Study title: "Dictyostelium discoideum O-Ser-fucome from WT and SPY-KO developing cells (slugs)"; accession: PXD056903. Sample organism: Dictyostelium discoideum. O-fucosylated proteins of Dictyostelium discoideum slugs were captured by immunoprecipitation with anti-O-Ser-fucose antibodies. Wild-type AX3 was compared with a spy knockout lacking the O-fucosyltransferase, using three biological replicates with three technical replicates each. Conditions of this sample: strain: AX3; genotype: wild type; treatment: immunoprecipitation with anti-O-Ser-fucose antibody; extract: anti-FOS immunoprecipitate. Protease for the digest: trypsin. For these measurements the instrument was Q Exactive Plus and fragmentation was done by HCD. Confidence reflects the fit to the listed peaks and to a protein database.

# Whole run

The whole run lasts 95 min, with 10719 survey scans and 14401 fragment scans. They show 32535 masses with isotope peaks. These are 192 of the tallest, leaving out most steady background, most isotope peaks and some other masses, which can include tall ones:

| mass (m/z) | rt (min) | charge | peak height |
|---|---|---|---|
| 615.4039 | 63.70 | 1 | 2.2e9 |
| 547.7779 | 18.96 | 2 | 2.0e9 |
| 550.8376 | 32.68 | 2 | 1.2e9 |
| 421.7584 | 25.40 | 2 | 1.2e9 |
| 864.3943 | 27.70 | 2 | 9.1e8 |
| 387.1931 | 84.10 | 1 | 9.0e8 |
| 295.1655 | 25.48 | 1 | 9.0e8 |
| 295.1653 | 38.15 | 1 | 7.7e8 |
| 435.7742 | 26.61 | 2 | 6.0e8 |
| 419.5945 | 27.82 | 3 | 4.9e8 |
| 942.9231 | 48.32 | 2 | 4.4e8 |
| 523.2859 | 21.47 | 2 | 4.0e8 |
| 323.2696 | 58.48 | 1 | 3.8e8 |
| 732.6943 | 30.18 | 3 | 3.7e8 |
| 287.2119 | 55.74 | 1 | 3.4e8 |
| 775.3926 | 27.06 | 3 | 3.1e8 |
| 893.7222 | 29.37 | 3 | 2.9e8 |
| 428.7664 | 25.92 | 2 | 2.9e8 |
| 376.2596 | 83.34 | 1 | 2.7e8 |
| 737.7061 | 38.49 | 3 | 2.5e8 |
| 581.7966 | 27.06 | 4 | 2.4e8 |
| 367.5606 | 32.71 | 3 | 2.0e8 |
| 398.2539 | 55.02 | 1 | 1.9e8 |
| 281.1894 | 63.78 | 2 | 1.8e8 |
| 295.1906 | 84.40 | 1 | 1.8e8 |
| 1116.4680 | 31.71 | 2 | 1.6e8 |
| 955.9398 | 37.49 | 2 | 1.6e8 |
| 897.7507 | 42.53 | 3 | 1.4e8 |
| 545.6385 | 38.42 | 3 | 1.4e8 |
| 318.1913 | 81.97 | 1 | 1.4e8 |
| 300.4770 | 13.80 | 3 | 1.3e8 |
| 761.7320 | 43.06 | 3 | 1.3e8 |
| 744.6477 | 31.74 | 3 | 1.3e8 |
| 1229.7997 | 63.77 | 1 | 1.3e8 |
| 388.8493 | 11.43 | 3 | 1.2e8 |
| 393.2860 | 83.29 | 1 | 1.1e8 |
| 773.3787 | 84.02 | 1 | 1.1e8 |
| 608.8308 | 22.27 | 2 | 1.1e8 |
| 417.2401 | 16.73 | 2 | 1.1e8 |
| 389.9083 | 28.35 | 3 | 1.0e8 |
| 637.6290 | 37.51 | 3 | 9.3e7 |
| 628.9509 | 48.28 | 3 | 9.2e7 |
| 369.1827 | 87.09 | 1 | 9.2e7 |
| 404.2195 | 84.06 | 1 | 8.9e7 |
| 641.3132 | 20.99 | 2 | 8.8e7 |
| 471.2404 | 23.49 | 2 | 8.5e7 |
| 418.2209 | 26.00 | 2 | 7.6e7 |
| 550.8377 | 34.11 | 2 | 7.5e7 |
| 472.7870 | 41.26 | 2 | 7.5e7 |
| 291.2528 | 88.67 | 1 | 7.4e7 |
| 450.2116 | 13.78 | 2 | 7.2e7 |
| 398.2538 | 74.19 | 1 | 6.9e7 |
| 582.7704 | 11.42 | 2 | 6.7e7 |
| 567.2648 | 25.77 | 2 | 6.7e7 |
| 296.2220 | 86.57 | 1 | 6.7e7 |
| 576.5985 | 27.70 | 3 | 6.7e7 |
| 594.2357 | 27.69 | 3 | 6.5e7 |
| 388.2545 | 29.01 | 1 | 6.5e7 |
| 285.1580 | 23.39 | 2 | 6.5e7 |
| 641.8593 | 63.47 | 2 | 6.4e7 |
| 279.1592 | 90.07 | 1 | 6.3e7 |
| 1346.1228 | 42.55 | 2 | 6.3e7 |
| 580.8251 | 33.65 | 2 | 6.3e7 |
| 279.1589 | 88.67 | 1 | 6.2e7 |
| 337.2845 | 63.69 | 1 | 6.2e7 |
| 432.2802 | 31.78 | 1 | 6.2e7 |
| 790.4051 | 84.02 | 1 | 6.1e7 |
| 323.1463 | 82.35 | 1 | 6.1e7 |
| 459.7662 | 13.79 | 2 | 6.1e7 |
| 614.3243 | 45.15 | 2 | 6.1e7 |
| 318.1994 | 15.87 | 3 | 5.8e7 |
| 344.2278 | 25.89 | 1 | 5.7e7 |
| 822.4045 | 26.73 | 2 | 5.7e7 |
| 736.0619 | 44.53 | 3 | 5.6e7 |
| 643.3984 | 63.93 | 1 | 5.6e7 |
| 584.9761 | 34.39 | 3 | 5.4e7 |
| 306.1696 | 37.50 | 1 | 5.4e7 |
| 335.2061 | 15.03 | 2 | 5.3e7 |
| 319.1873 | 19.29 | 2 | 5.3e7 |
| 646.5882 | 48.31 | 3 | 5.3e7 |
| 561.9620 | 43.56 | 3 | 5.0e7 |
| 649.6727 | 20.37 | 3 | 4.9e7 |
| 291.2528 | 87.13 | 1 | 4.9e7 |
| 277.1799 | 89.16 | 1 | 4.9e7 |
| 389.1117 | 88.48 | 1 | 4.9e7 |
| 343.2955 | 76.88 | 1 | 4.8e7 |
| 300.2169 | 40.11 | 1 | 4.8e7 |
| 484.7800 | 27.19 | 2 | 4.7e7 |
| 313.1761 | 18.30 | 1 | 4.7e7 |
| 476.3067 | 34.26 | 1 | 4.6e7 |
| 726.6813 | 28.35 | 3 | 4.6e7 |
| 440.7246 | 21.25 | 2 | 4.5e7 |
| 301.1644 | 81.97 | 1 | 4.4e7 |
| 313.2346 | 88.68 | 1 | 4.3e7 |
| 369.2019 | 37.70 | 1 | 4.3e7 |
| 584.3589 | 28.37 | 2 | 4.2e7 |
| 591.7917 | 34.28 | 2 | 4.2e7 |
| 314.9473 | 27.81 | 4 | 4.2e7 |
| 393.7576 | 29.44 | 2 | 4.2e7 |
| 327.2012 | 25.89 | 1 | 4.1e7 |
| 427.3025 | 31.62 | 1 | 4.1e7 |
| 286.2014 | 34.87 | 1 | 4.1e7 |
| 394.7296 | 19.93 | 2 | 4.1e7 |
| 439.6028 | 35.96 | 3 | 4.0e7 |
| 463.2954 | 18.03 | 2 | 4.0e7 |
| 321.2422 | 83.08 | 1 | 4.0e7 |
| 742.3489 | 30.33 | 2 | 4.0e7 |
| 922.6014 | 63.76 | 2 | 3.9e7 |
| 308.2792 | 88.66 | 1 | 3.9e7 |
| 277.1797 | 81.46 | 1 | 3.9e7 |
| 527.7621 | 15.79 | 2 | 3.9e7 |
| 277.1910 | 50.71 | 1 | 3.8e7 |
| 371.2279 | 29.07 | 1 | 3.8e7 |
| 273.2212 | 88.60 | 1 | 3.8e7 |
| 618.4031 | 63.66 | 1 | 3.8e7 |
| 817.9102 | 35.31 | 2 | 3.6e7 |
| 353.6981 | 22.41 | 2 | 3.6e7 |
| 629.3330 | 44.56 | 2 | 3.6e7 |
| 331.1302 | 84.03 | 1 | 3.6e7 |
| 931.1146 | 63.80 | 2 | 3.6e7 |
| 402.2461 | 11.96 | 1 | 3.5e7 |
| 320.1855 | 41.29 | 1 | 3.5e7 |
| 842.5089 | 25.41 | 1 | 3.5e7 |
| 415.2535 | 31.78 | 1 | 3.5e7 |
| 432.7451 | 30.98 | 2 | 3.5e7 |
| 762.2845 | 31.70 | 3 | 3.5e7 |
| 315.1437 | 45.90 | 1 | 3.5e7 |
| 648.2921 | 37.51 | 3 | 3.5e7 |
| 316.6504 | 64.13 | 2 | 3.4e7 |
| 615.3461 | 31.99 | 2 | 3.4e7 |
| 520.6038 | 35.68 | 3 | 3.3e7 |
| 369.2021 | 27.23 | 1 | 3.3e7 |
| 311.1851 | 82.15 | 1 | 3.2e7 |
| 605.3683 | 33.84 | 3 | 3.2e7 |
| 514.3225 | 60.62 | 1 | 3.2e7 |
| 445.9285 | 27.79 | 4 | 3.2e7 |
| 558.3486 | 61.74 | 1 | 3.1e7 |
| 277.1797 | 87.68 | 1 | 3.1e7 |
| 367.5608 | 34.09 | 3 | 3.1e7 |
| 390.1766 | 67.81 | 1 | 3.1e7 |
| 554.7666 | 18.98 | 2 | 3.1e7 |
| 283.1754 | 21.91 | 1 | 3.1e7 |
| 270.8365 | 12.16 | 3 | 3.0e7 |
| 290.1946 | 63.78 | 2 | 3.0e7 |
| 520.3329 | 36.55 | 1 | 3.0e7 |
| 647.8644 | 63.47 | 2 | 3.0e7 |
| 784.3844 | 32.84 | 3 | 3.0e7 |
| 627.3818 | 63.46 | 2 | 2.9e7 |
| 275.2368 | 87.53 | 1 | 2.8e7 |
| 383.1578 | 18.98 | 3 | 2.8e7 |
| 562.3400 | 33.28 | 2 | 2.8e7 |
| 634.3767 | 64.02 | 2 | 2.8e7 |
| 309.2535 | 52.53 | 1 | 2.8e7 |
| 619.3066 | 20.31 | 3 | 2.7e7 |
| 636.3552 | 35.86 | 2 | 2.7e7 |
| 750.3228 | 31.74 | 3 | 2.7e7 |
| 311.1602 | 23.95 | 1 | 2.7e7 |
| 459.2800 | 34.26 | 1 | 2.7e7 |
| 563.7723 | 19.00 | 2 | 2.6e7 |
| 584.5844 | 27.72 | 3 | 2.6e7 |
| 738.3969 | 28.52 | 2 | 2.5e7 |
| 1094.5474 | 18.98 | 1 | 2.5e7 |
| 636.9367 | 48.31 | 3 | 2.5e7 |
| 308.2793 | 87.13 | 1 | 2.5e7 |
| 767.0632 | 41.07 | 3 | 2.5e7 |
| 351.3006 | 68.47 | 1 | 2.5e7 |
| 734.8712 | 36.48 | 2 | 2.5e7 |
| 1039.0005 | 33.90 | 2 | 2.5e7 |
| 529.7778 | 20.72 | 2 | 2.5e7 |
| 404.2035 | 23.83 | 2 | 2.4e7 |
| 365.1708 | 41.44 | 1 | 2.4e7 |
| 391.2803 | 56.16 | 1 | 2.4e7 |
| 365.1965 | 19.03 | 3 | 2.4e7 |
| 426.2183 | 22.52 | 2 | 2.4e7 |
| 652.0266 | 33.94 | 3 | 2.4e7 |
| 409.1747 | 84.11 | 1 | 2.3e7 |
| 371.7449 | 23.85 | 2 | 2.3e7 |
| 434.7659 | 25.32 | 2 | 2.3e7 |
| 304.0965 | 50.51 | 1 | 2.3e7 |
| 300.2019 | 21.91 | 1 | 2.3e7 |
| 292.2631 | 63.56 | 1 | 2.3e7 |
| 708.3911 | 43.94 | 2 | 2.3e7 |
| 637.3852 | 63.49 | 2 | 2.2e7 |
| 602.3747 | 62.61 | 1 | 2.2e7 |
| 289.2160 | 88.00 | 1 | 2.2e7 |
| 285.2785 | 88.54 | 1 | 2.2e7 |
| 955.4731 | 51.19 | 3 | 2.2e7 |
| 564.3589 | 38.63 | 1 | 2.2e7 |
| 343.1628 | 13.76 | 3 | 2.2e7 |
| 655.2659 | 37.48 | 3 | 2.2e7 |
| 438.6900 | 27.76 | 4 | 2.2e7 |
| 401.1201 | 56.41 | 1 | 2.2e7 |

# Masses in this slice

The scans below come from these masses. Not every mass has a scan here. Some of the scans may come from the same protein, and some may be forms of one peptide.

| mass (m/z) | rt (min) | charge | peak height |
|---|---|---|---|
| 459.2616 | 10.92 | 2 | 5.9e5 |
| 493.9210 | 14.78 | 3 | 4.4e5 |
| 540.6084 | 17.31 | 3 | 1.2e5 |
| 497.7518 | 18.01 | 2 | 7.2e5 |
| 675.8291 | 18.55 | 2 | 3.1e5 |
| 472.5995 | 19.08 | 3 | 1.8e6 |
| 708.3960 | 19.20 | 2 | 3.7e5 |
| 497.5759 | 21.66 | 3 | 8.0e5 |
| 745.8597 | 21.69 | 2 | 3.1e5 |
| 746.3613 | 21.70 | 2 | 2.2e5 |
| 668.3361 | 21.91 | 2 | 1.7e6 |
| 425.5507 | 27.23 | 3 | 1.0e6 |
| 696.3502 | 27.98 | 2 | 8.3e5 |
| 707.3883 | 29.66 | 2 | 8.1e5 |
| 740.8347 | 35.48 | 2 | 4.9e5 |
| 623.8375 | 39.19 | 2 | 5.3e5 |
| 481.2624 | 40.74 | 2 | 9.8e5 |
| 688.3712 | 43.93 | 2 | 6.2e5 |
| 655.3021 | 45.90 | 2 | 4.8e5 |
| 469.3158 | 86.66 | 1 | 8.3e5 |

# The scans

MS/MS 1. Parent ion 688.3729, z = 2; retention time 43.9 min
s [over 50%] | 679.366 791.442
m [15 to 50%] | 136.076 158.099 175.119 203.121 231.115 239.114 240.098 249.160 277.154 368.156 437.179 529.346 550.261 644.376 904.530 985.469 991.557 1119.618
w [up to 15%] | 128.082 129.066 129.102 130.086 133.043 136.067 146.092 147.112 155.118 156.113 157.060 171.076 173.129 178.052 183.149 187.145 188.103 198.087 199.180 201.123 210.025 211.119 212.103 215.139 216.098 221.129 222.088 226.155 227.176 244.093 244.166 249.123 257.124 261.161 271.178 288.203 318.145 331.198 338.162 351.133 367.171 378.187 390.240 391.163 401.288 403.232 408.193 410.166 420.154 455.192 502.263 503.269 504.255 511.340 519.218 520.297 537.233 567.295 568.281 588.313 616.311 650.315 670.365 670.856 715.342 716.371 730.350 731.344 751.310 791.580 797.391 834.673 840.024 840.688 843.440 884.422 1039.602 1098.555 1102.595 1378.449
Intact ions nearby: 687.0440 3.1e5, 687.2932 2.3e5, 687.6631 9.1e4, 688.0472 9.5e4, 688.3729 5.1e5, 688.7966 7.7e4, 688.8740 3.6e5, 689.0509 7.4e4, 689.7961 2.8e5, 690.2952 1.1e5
Likeliest peptide: QQQSIFDQILR
Reliability: very high, 99%
From: Uncharacterized protein (DDB_G0272502, Q8T268)
Peak identities: 173.129 int(SI-CO); 175.119 y1; 188.103 int(QS-CO); 198.087 int(QS-H2O); 199.180 int(IL-CO); 201.123 int(SI); 216.098 int(QS); 227.176 int(IL); 239.114 b2-H2O; 240.098 b2-NH3; 244.093 int(DQ); 257.124 b2; 261.161 int(IF); 271.178 y2-NH3; 288.203 y2; 367.171 b3-H2O; 368.156 b3-NH3; 391.163 int(FDQ); 401.288 y3; 455.192 b4-NH3; 511.340 y4-H2O; 529.346 y4; 567.295 b5-H2O; 644.376 y5; 679.366 parent-H2O 2+; 715.342 b6-NH3; 791.442 y6; 904.530 y7; 991.557 y8; 1102.595 y9-NH3; 1119.618 y9

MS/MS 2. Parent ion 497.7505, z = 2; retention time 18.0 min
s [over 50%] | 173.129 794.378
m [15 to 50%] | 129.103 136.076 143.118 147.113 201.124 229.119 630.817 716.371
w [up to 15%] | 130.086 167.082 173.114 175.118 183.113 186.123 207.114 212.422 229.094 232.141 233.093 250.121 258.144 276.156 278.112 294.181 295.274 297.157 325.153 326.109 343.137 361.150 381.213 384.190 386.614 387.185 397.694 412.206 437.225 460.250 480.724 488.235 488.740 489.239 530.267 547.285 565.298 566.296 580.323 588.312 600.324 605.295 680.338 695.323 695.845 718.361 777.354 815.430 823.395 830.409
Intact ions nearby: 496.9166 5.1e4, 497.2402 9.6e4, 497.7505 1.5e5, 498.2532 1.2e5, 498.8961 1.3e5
Likeliest peptide: SLNNNASFK
Reliability: very high, 99%
From: Uncharacterized protein (DDB_G0272502, Q8T268)
Peak identities: 129.103 y1-H2O; 130.086 y1-NH3; 147.113 y1; 173.129 a2; 183.113 b2-H2O; 201.124 b2; 229.094 int(NN); 294.181 y2; 297.157 b3-H2O; 343.137 int(NNN); 381.213 y3; 397.694 y7 2+; 489.239 parent-NH3 2+; 566.296 y5; 680.338 y6; 777.354 y7-NH3; 794.378 y7

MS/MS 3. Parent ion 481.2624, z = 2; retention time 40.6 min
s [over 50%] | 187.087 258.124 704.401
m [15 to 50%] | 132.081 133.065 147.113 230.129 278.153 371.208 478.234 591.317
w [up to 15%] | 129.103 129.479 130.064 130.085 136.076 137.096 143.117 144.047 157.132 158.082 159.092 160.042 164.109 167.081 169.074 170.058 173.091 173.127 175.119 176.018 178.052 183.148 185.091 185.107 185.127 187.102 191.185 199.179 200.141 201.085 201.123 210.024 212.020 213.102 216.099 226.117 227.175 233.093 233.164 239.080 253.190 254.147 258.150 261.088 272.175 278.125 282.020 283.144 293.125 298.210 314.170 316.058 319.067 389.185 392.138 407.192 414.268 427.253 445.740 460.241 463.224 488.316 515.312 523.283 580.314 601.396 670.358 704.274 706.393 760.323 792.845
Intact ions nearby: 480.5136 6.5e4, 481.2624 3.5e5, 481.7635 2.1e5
Likeliest peptide: AWLLAEMK
Reliability: very high, 99%
From: Uncharacterized protein (DDB_G0272502, Q8T268)
Peak identities: 129.103 y1-H2O; 130.085 y1-NH3; 147.113 y1; 157.132 int(LA-CO); 159.092 imm(W); 173.091 int(AE-CO); 185.127 int(LA); 199.179 int(LL-CO); 201.085 int(AE); 227.175 int(LL); 230.129 a2; 233.093 int(EM-CO); 258.124 b2; 261.088 int(EM); 278.153 y2; 298.210 int(LLA); 314.170 int(LAE); 371.208 b3; 389.185 y3-H2O; 407.192 y3; 427.253 int(LLAE); 445.740 y7 2+; 478.234 y4; 591.317 y5; 704.401 y6

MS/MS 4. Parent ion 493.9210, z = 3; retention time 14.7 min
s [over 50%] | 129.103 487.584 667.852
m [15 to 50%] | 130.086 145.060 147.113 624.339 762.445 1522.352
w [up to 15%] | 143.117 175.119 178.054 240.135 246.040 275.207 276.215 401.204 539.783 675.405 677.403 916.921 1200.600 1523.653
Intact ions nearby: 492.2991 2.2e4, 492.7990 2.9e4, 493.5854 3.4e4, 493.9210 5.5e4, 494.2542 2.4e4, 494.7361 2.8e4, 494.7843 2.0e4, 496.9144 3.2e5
Likeliest peptide: SGSGINNSSSVDVKK as its M+1 isotope
Reliability: high, 90%
From: Uncharacterized protein (DDB_G0272502, Q8T268)
Peak identities: 129.103 y1-H2O; 130.086 y1-NH3; 145.060 b2; 147.113 y1; 275.207 y2; 401.204 int(SVDV); 487.584 parent-H2O 3+; 624.339 y12 2+; 667.852 y13 2+; 675.405 y6; 762.445 y7

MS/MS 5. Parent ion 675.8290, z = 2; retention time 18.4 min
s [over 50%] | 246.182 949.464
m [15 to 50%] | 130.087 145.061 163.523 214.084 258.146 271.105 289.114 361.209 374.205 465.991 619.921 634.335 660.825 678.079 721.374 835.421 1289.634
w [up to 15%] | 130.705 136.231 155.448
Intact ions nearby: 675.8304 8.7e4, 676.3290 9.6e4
Likeliest peptide: SGSGINNSSSVDVK
Reliability: very high, 99%
From: Uncharacterized protein (DDB_G0272502, Q8T268)
Peak identities: 130.087 y1-NH3; 145.061 b2; 214.084 b3-H2O; 246.182 y2; 258.146 int(SGI); 271.105 b4-H2O; 289.114 b4; 361.209 y3; 634.335 y6; 721.374 y7; 835.421 y8; 949.464 y9

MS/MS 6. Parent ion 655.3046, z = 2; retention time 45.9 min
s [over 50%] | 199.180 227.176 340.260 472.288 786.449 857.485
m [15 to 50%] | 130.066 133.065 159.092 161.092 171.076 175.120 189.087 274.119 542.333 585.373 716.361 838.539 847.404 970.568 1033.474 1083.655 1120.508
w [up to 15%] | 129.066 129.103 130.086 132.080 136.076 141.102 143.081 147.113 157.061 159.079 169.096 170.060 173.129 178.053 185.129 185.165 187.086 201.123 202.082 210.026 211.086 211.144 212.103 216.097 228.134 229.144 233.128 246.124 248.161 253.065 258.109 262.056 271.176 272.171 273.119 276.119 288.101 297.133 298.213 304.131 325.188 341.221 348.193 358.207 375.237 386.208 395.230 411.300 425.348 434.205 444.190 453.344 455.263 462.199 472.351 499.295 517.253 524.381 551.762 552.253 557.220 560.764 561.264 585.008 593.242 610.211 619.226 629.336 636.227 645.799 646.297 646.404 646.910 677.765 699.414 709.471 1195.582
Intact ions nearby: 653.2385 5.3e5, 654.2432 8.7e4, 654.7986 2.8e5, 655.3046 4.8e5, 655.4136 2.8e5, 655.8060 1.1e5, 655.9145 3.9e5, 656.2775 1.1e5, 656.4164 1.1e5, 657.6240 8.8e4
Likeliest peptide: TSSWMSSFFTK as its M+1 isotope
Reliability: very high, 99%
From: Uncharacterized protein (DDB_G0272502, Q8T268)
Peak identities: 129.103 y1-H2O; 130.086 y1-NH3; 147.113 y1; 159.092 imm(W); 161.092 a2; 171.076 b2-H2O; 189.087 b2; 248.161 y2; 258.109 b3-H2O; 276.119 b3; 395.230 y3; 434.205 a4; 444.190 b4-H2O; 462.199 b4; 517.253 y8 2+; 551.762 y9-H2O 2+; 552.253 y9-NH3 2+; 560.764 y9 2+; 561.264 y9 2+ iso1; 593.242 b5; 629.336 y5; 645.799 parent-H2O 2+; 646.297 parent-NH3 2+; 716.361 y6; 847.404 y7; 1033.474 y8; 1120.508 y9

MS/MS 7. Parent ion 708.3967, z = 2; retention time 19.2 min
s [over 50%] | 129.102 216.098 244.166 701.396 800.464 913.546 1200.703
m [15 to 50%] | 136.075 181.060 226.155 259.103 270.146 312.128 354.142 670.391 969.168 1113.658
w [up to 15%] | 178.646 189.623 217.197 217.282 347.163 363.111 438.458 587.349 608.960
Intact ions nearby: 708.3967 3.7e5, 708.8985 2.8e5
Likeliest peptide: SQSSLLVNGSAKPK
Reliability: very high, 99%
From: Uncharacterized protein (DDB_G0272502, Q8T268)
Peak identities: 129.102 y1-H2O; 216.098 b2; 226.155 y2-H2O; 244.166 y2; 259.103 int(NGS); 587.349 y6; 701.396 y7; 800.464 y8; 913.546 y9; 1113.658 y11; 1200.703 y12

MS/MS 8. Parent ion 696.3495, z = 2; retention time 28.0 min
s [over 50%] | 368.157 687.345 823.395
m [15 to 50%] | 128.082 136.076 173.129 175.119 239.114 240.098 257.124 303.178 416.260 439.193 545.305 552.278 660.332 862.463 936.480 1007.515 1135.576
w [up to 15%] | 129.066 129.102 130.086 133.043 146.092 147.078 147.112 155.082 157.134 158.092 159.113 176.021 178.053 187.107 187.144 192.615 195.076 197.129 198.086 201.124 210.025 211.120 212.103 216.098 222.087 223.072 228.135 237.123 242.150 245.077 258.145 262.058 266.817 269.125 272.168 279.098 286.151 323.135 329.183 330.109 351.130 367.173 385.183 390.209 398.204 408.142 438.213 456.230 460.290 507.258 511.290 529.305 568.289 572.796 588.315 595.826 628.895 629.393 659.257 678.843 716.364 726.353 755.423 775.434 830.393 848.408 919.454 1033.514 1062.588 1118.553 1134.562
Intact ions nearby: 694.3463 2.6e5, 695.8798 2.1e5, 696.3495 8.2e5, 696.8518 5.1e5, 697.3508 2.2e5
Likeliest peptide: QQQAIYDEIQR
Reliability: very high, 99%
From: Uncharacterized protein (DDB_G0272502, Q8T268)
Peak identities: 136.076 imm(Y); 158.092 y1-NH3; 175.119 y1; 239.114 b2-H2O; 240.098 b2-NH3; 242.150 int(IQ); 245.077 int(DE); 257.124 b2; 279.098 int(YD); 286.151 y2-NH3; 303.178 y2; 367.173 b3-H2O; 368.157 b3-NH3; 385.183 b3; 408.142 int(YDE); 416.260 y3; 438.213 b4-H2O; 439.193 b4-NH3; 545.305 y4; 552.278 b5-NH3; 568.289 y9 2+; 660.332 y5; 687.345 parent-H2O 2+; 823.395 y6; 919.454 y7-NH3; 936.480 y7; 1007.515 y8; 1118.553 y9-NH3; 1135.576 y9

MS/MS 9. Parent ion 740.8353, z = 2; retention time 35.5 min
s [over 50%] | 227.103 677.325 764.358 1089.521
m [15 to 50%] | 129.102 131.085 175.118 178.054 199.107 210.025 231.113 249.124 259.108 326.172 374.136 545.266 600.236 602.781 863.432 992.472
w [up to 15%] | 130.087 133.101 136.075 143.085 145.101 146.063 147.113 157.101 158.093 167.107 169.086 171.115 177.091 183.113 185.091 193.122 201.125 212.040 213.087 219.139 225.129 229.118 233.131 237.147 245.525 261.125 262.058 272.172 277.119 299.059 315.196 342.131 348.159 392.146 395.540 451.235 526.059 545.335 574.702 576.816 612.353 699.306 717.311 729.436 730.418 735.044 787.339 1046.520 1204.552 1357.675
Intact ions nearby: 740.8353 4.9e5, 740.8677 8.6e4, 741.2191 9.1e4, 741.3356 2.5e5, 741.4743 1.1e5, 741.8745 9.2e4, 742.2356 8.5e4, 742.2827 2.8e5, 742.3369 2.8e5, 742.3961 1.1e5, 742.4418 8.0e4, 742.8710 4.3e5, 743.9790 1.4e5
Likeliest peptide: EFDPEVSPEFER
Reliability: very high, 99%
From: Uncharacterized protein (DDB_G0272502, Q8T268)
Peak identities: 158.093 y1-NH3; 175.118 y1; 185.091 int(SP); 199.107 int(PE-CO); 201.125 int(EV-CO); 213.087 int(DP); 227.103 int(PE); 229.118 int(EV); 249.124 a2; 259.108 b2-H2O; 277.119 b2; 326.172 int(PEV); 342.131 int(DPE); 374.136 b3-H2O; 392.146 b3; 451.235 y3; 545.266 y9 2+; 600.236 b5-H2O; 602.781 y10 2+; 677.325 y5; 699.306 b6-H2O; 717.311 b6; 764.358 y6; 863.432 y7; 992.472 y8; 1089.521 y9; 1204.552 y10

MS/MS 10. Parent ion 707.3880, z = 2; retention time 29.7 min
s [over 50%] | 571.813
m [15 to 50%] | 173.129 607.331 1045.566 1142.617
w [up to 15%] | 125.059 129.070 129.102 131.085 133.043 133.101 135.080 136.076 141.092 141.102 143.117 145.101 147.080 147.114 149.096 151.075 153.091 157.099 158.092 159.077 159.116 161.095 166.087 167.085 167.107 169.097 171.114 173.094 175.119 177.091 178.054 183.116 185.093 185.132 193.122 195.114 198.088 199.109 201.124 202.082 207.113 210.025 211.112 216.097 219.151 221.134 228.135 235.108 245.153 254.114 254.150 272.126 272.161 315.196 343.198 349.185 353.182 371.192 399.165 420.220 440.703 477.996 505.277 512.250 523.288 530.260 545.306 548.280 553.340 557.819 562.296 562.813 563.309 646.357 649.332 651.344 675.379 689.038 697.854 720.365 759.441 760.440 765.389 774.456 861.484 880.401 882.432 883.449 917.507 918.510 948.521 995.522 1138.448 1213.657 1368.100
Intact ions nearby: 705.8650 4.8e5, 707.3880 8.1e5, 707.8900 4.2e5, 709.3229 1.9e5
Likeliest peptide: TVAPPSSVIGGVSSR
Reliability: very high, 99%
From: Uncharacterized protein (DDB_G0272502, Q8T268)
Peak identities: 129.102 int(GV-CO); 141.102 int(AP-CO); 143.117 int(VA-CO); 157.099 int(GV); 158.092 y1-NH3; 169.097 int(AP); 171.114 int(VA); 173.129 a2; 175.119 y1; 183.116 b2-H2O; 185.093 int(PS); 195.114 int(PP); 201.124 b2; 228.135 int(IGG); 254.114 int(PSS-H2O); 254.150 b3-H2O; 272.126 int(PSS); 272.161 b3; 349.185 y3; 353.182 int(APPS); 371.192 int(PSSV); 505.277 y5; 523.288 y11 2+; 562.296 y6; 562.813 y12-H2O 2+; 571.813 y12 2+; 607.331 y13 2+; 675.379 y7; 774.456 y8; 861.484 y9; 948.521 y10; 1045.566 y11; 1142.617 y12; 1213.657 y13

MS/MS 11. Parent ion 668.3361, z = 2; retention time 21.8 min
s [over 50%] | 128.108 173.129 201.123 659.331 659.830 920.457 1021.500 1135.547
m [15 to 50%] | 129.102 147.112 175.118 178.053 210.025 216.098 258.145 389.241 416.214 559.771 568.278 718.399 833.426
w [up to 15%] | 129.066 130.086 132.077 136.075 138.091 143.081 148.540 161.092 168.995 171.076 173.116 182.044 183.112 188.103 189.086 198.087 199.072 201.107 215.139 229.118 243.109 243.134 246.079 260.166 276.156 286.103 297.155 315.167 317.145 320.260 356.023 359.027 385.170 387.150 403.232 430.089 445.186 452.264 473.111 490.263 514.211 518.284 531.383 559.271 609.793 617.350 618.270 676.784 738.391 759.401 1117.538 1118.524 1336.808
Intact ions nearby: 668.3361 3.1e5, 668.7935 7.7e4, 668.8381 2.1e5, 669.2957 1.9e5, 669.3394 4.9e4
Likeliest peptide: VTNTSDTVELEK
Reliability: very high, 99%
From: Uncharacterized protein (DDB_G0272502, Q8T268)
Peak identities: 129.102 y1-H2O; 130.086 y1-NH3; 147.112 y1; 161.092 int(TS-CO); 171.076 int(TS-H2O); 173.129 a2; 183.112 b2-H2O; 188.103 int(TN-CO); 189.086 int(TS); 198.087 int(TN-H2O); 201.123 b2; 215.139 int(EL-CO); 216.098 int(TN); 229.118 int(VE); 243.134 int(EL); 258.145 y2-H2O; 276.156 y2; 297.155 b3-H2O; 315.167 b3; 317.145 int(TNT); 389.241 y3; 416.214 b4; 518.284 y4; 559.271 y10-H2O 2+; 559.771 y10-NH3 2+; 568.278 y10 2+; 609.793 y11-H2O 2+; 617.350 y5; 618.270 b6; 659.331 parent-H2O 2+; 659.830 parent-NH3 2+; 718.399 y6; 833.426 y7; 920.457 y8; 1021.500 y9; 1117.538 y10-H2O; 1118.524 y10-NH3; 1135.547 y10

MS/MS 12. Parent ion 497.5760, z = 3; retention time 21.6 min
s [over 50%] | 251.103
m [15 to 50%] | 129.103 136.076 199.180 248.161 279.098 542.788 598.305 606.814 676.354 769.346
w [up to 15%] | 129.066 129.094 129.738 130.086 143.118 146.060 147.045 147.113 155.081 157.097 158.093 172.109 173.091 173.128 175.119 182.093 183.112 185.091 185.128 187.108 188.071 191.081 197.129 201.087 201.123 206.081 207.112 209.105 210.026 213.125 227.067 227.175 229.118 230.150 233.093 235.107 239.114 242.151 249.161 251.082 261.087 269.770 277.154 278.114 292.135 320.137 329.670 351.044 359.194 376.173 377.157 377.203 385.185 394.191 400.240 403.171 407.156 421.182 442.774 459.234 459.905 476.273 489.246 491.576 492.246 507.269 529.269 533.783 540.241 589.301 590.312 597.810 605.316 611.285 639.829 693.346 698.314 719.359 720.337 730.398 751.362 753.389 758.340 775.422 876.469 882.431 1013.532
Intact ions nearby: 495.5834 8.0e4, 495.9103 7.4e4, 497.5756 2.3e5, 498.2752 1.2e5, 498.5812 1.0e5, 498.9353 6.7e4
Likeliest peptide: DYQAHTVAEVETK
Reliability: very high, 99%
From: Uncharacterized protein (DDB_G0272502, Q8T268)
Peak identities: 129.103 y1-H2O; 130.086 y1-NH3; 136.076 imm(Y); 147.113 y1; 173.091 int(AE-CO); 173.128 int(TV-CO); 183.112 int(TV-H2O); 201.087 int(AE); 201.123 int(TV); 209.105 int(AH); 229.118 int(EV); 230.150 y2-H2O; 239.114 int(HT); 248.161 y2; 251.103 a2; 261.087 b2-H2O; 279.098 b2; 359.194 y3-H2O; 377.203 y3; 407.156 b3; 459.234 y12 3+; 476.273 y4; 491.576 parent-H2O 3+; 507.269 y9 2+; 533.783 y10-H2O 2+; 542.788 y10 2+; 597.810 y11-H2O 2+; 598.305 y11-NH3 2+; 605.316 y5; 606.814 y11 2+; 676.354 y6; 775.422 y7; 876.469 y8; 1013.532 y9

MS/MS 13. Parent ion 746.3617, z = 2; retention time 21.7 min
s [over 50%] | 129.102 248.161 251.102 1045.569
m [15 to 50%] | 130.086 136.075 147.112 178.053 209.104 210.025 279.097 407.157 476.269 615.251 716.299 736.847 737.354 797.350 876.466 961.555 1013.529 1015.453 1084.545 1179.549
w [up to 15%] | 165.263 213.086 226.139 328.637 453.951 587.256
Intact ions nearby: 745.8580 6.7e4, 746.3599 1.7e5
Likeliest peptide: DYQAHTVAEVETK as its M+1 isotope
Reliability: very high, 99%
From: Uncharacterized protein (DDB_G0272502, Q8T268)
Peak identities: 129.102 y1-H2O; 130.086 y1-NH3; 136.075 imm(Y); 147.112 y1; 209.104 int(AH); 248.161 y2; 251.102 a2; 279.097 b2; 407.157 b3; 476.269 y4; 587.256 a5; 615.251 b5; 716.299 b6; 736.847 parent-H2O 2+; 737.354 parent-NH3 2+; 797.350 b7-H2O; 876.466 y8; 1013.529 y9; 1015.453 b9; 1084.545 y10

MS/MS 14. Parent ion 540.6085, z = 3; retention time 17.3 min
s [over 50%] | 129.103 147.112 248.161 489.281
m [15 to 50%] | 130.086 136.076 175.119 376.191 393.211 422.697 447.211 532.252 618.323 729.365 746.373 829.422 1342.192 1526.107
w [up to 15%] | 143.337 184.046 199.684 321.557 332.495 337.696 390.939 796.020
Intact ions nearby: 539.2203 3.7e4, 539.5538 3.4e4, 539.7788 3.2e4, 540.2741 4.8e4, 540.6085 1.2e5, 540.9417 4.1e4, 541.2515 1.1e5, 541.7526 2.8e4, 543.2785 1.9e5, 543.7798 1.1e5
Likeliest peptide: KDYQAHTVAEVETK as its M+1 isotope
Reliability: low, 60%
From: Uncharacterized protein (DDB_G0272502, Q8T268), if the peptide is right
Peak identities: 129.103 y1-H2O; 130.086 y1-NH3; 136.076 imm(Y); 147.112 y1; 248.161 y2; 422.697 b7 2+

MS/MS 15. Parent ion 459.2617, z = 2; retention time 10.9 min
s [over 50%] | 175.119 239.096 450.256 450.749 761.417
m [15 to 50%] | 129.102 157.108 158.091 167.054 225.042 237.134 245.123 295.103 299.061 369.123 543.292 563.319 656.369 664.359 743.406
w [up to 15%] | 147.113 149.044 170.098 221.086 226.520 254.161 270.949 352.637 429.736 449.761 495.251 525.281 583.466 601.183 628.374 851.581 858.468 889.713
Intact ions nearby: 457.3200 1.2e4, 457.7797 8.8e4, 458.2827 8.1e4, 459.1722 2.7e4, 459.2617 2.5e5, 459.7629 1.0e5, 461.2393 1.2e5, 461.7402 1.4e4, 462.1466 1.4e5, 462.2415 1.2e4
Likeliest peptide: RPTSTLSR
Reliability: very high, 99%
From: Uncharacterized protein (DDB_G0272502, Q8T268)
Peak identities: 157.108 y1-H2O; 158.091 y1-NH3; 175.119 y1; 237.134 b2-NH3; 245.123 y2-NH3; 254.161 b2; 450.256 parent-H2O 2+; 450.749 parent-NH3 2+; 525.281 b5-H2O; 543.292 b5; 563.319 y5; 656.369 b6; 664.359 y6; 743.406 b7; 761.417 y7

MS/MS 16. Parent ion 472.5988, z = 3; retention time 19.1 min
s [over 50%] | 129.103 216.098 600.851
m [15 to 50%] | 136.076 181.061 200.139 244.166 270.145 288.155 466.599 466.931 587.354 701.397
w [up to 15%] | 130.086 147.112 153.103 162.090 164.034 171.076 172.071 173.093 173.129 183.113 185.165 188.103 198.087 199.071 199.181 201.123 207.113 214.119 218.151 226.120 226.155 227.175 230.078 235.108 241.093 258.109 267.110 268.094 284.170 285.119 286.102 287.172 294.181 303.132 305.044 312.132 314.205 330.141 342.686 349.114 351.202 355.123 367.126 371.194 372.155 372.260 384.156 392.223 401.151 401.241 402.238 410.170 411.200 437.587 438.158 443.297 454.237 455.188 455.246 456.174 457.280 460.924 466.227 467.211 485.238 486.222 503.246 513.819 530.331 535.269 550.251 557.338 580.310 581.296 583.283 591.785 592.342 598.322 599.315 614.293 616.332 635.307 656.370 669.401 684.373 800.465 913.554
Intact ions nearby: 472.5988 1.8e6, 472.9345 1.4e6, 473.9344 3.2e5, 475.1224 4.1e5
The same neutral mass as scan 7, at another charge and at about the same time. Shared peaks include that scan's b2, y2, y6, y7, y8 and y9.
Likeliest peptide: SQSSLLVNGSAKPK
Reliability: very high, 99%
From: Uncharacterized protein (DDB_G0272502, Q8T268)
Peak identities: 129.103 y1-H2O; 130.086 y1-NH3; 147.112 y1; 172.071 int(NG); 173.129 int(SL-CO); 183.113 int(SL-H2O); 188.103 a2; 198.087 b2-H2O; 199.071 b2-NH3; 199.181 int(LL-CO); 200.139 int(AK); 201.123 int(SL); 214.119 int(VN); 216.098 b2; 226.155 y2-H2O; 227.175 int(LL); 244.166 y2; 270.145 int(SSL-H2O); 285.119 b3-H2O; 286.102 b3-NH3; 287.172 int(SAK); 288.155 int(SSL); 294.181 y6 2+; 303.132 b3; 330.141 int(NGSA); 342.686 y7-NH3 2+; 351.202 y7 2+; 372.155 b4-H2O; 372.260 y3; 392.223 y8-NH3 2+; 401.241 int(SSLL); 443.297 y4; 457.280 y9 2+; 466.599 parent-H2O 3+; 466.931 parent-NH3 3+; 485.238 b5-H2O; 486.222 b5-NH3; 503.246 b5; 513.819 y10 2+; 530.331 y5; 557.338 y11 2+; 587.354 y6; 592.342 y12-NH3 2+; 598.322 b6-H2O; 599.315 b6-NH3; 600.851 y12 2+; 616.332 b6; 656.370 y13-NH3 2+; 684.373 y7-NH3; 701.397 y7; 800.465 y8; 913.554 y9

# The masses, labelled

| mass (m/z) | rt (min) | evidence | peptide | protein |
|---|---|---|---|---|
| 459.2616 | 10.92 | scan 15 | RPTSTLSR | Uncharacterized protein (Q8T268) |
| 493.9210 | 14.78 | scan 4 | SGSGINNSSSVDVKK as its M+1 isotope | Uncharacterized protein (Q8T268) |
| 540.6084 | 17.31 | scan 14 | KDYQAHTVAEVETK as its M+1 isotope (uncertain) | Uncharacterized protein (Q8T268), if the peptide is right |
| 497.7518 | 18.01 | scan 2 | SLNNNASFK | Uncharacterized protein (Q8T268) |
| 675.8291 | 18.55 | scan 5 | SGSGINNSSSVDVK | Uncharacterized protein (Q8T268) |
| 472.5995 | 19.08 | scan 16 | SQSSLLVNGSAKPK | Uncharacterized protein (Q8T268) |
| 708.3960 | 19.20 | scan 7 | SQSSLLVNGSAKPK | Uncharacterized protein (Q8T268) |
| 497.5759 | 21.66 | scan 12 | DYQAHTVAEVETK | Uncharacterized protein (Q8T268) |
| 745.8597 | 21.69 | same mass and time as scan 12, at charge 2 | DYQAHTVAEVETK | Uncharacterized protein (Q8T268) |
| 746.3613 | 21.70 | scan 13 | DYQAHTVAEVETK as its M+1 isotope | Uncharacterized protein (Q8T268) |
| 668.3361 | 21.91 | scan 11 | VTNTSDTVELEK | Uncharacterized protein (Q8T268) |
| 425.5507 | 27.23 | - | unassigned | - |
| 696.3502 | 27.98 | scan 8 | QQQAIYDEIQR | Uncharacterized protein (Q8T268) |
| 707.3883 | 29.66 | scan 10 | TVAPPSSVIGGVSSR | Uncharacterized protein (Q8T268) |
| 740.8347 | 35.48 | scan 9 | EFDPEVSPEFER | Uncharacterized protein (Q8T268) |
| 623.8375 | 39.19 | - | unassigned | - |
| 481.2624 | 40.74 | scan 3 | AWLLAEMK | Uncharacterized protein (Q8T268) |
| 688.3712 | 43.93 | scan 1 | QQQSIFDQILR | Uncharacterized protein (Q8T268) |
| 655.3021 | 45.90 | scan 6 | TSSWMSSFFTK as its M+1 isotope | Uncharacterized protein (Q8T268) |
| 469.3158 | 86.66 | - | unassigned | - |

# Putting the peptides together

- Scans 1, 2, 3, 4, 5, 6, 7, 8, 9, 10, 11, 12, 13, 15 and 16: 13 peptides of Uncharacterized protein (DDB_G0272502, Q8T268). These scans cover residues 19-56, 124-137, 164-196, 245-255, 307-317, 355-365, 886-893 and 909-921 of its 1126 residues. Scan 14 may belong here too.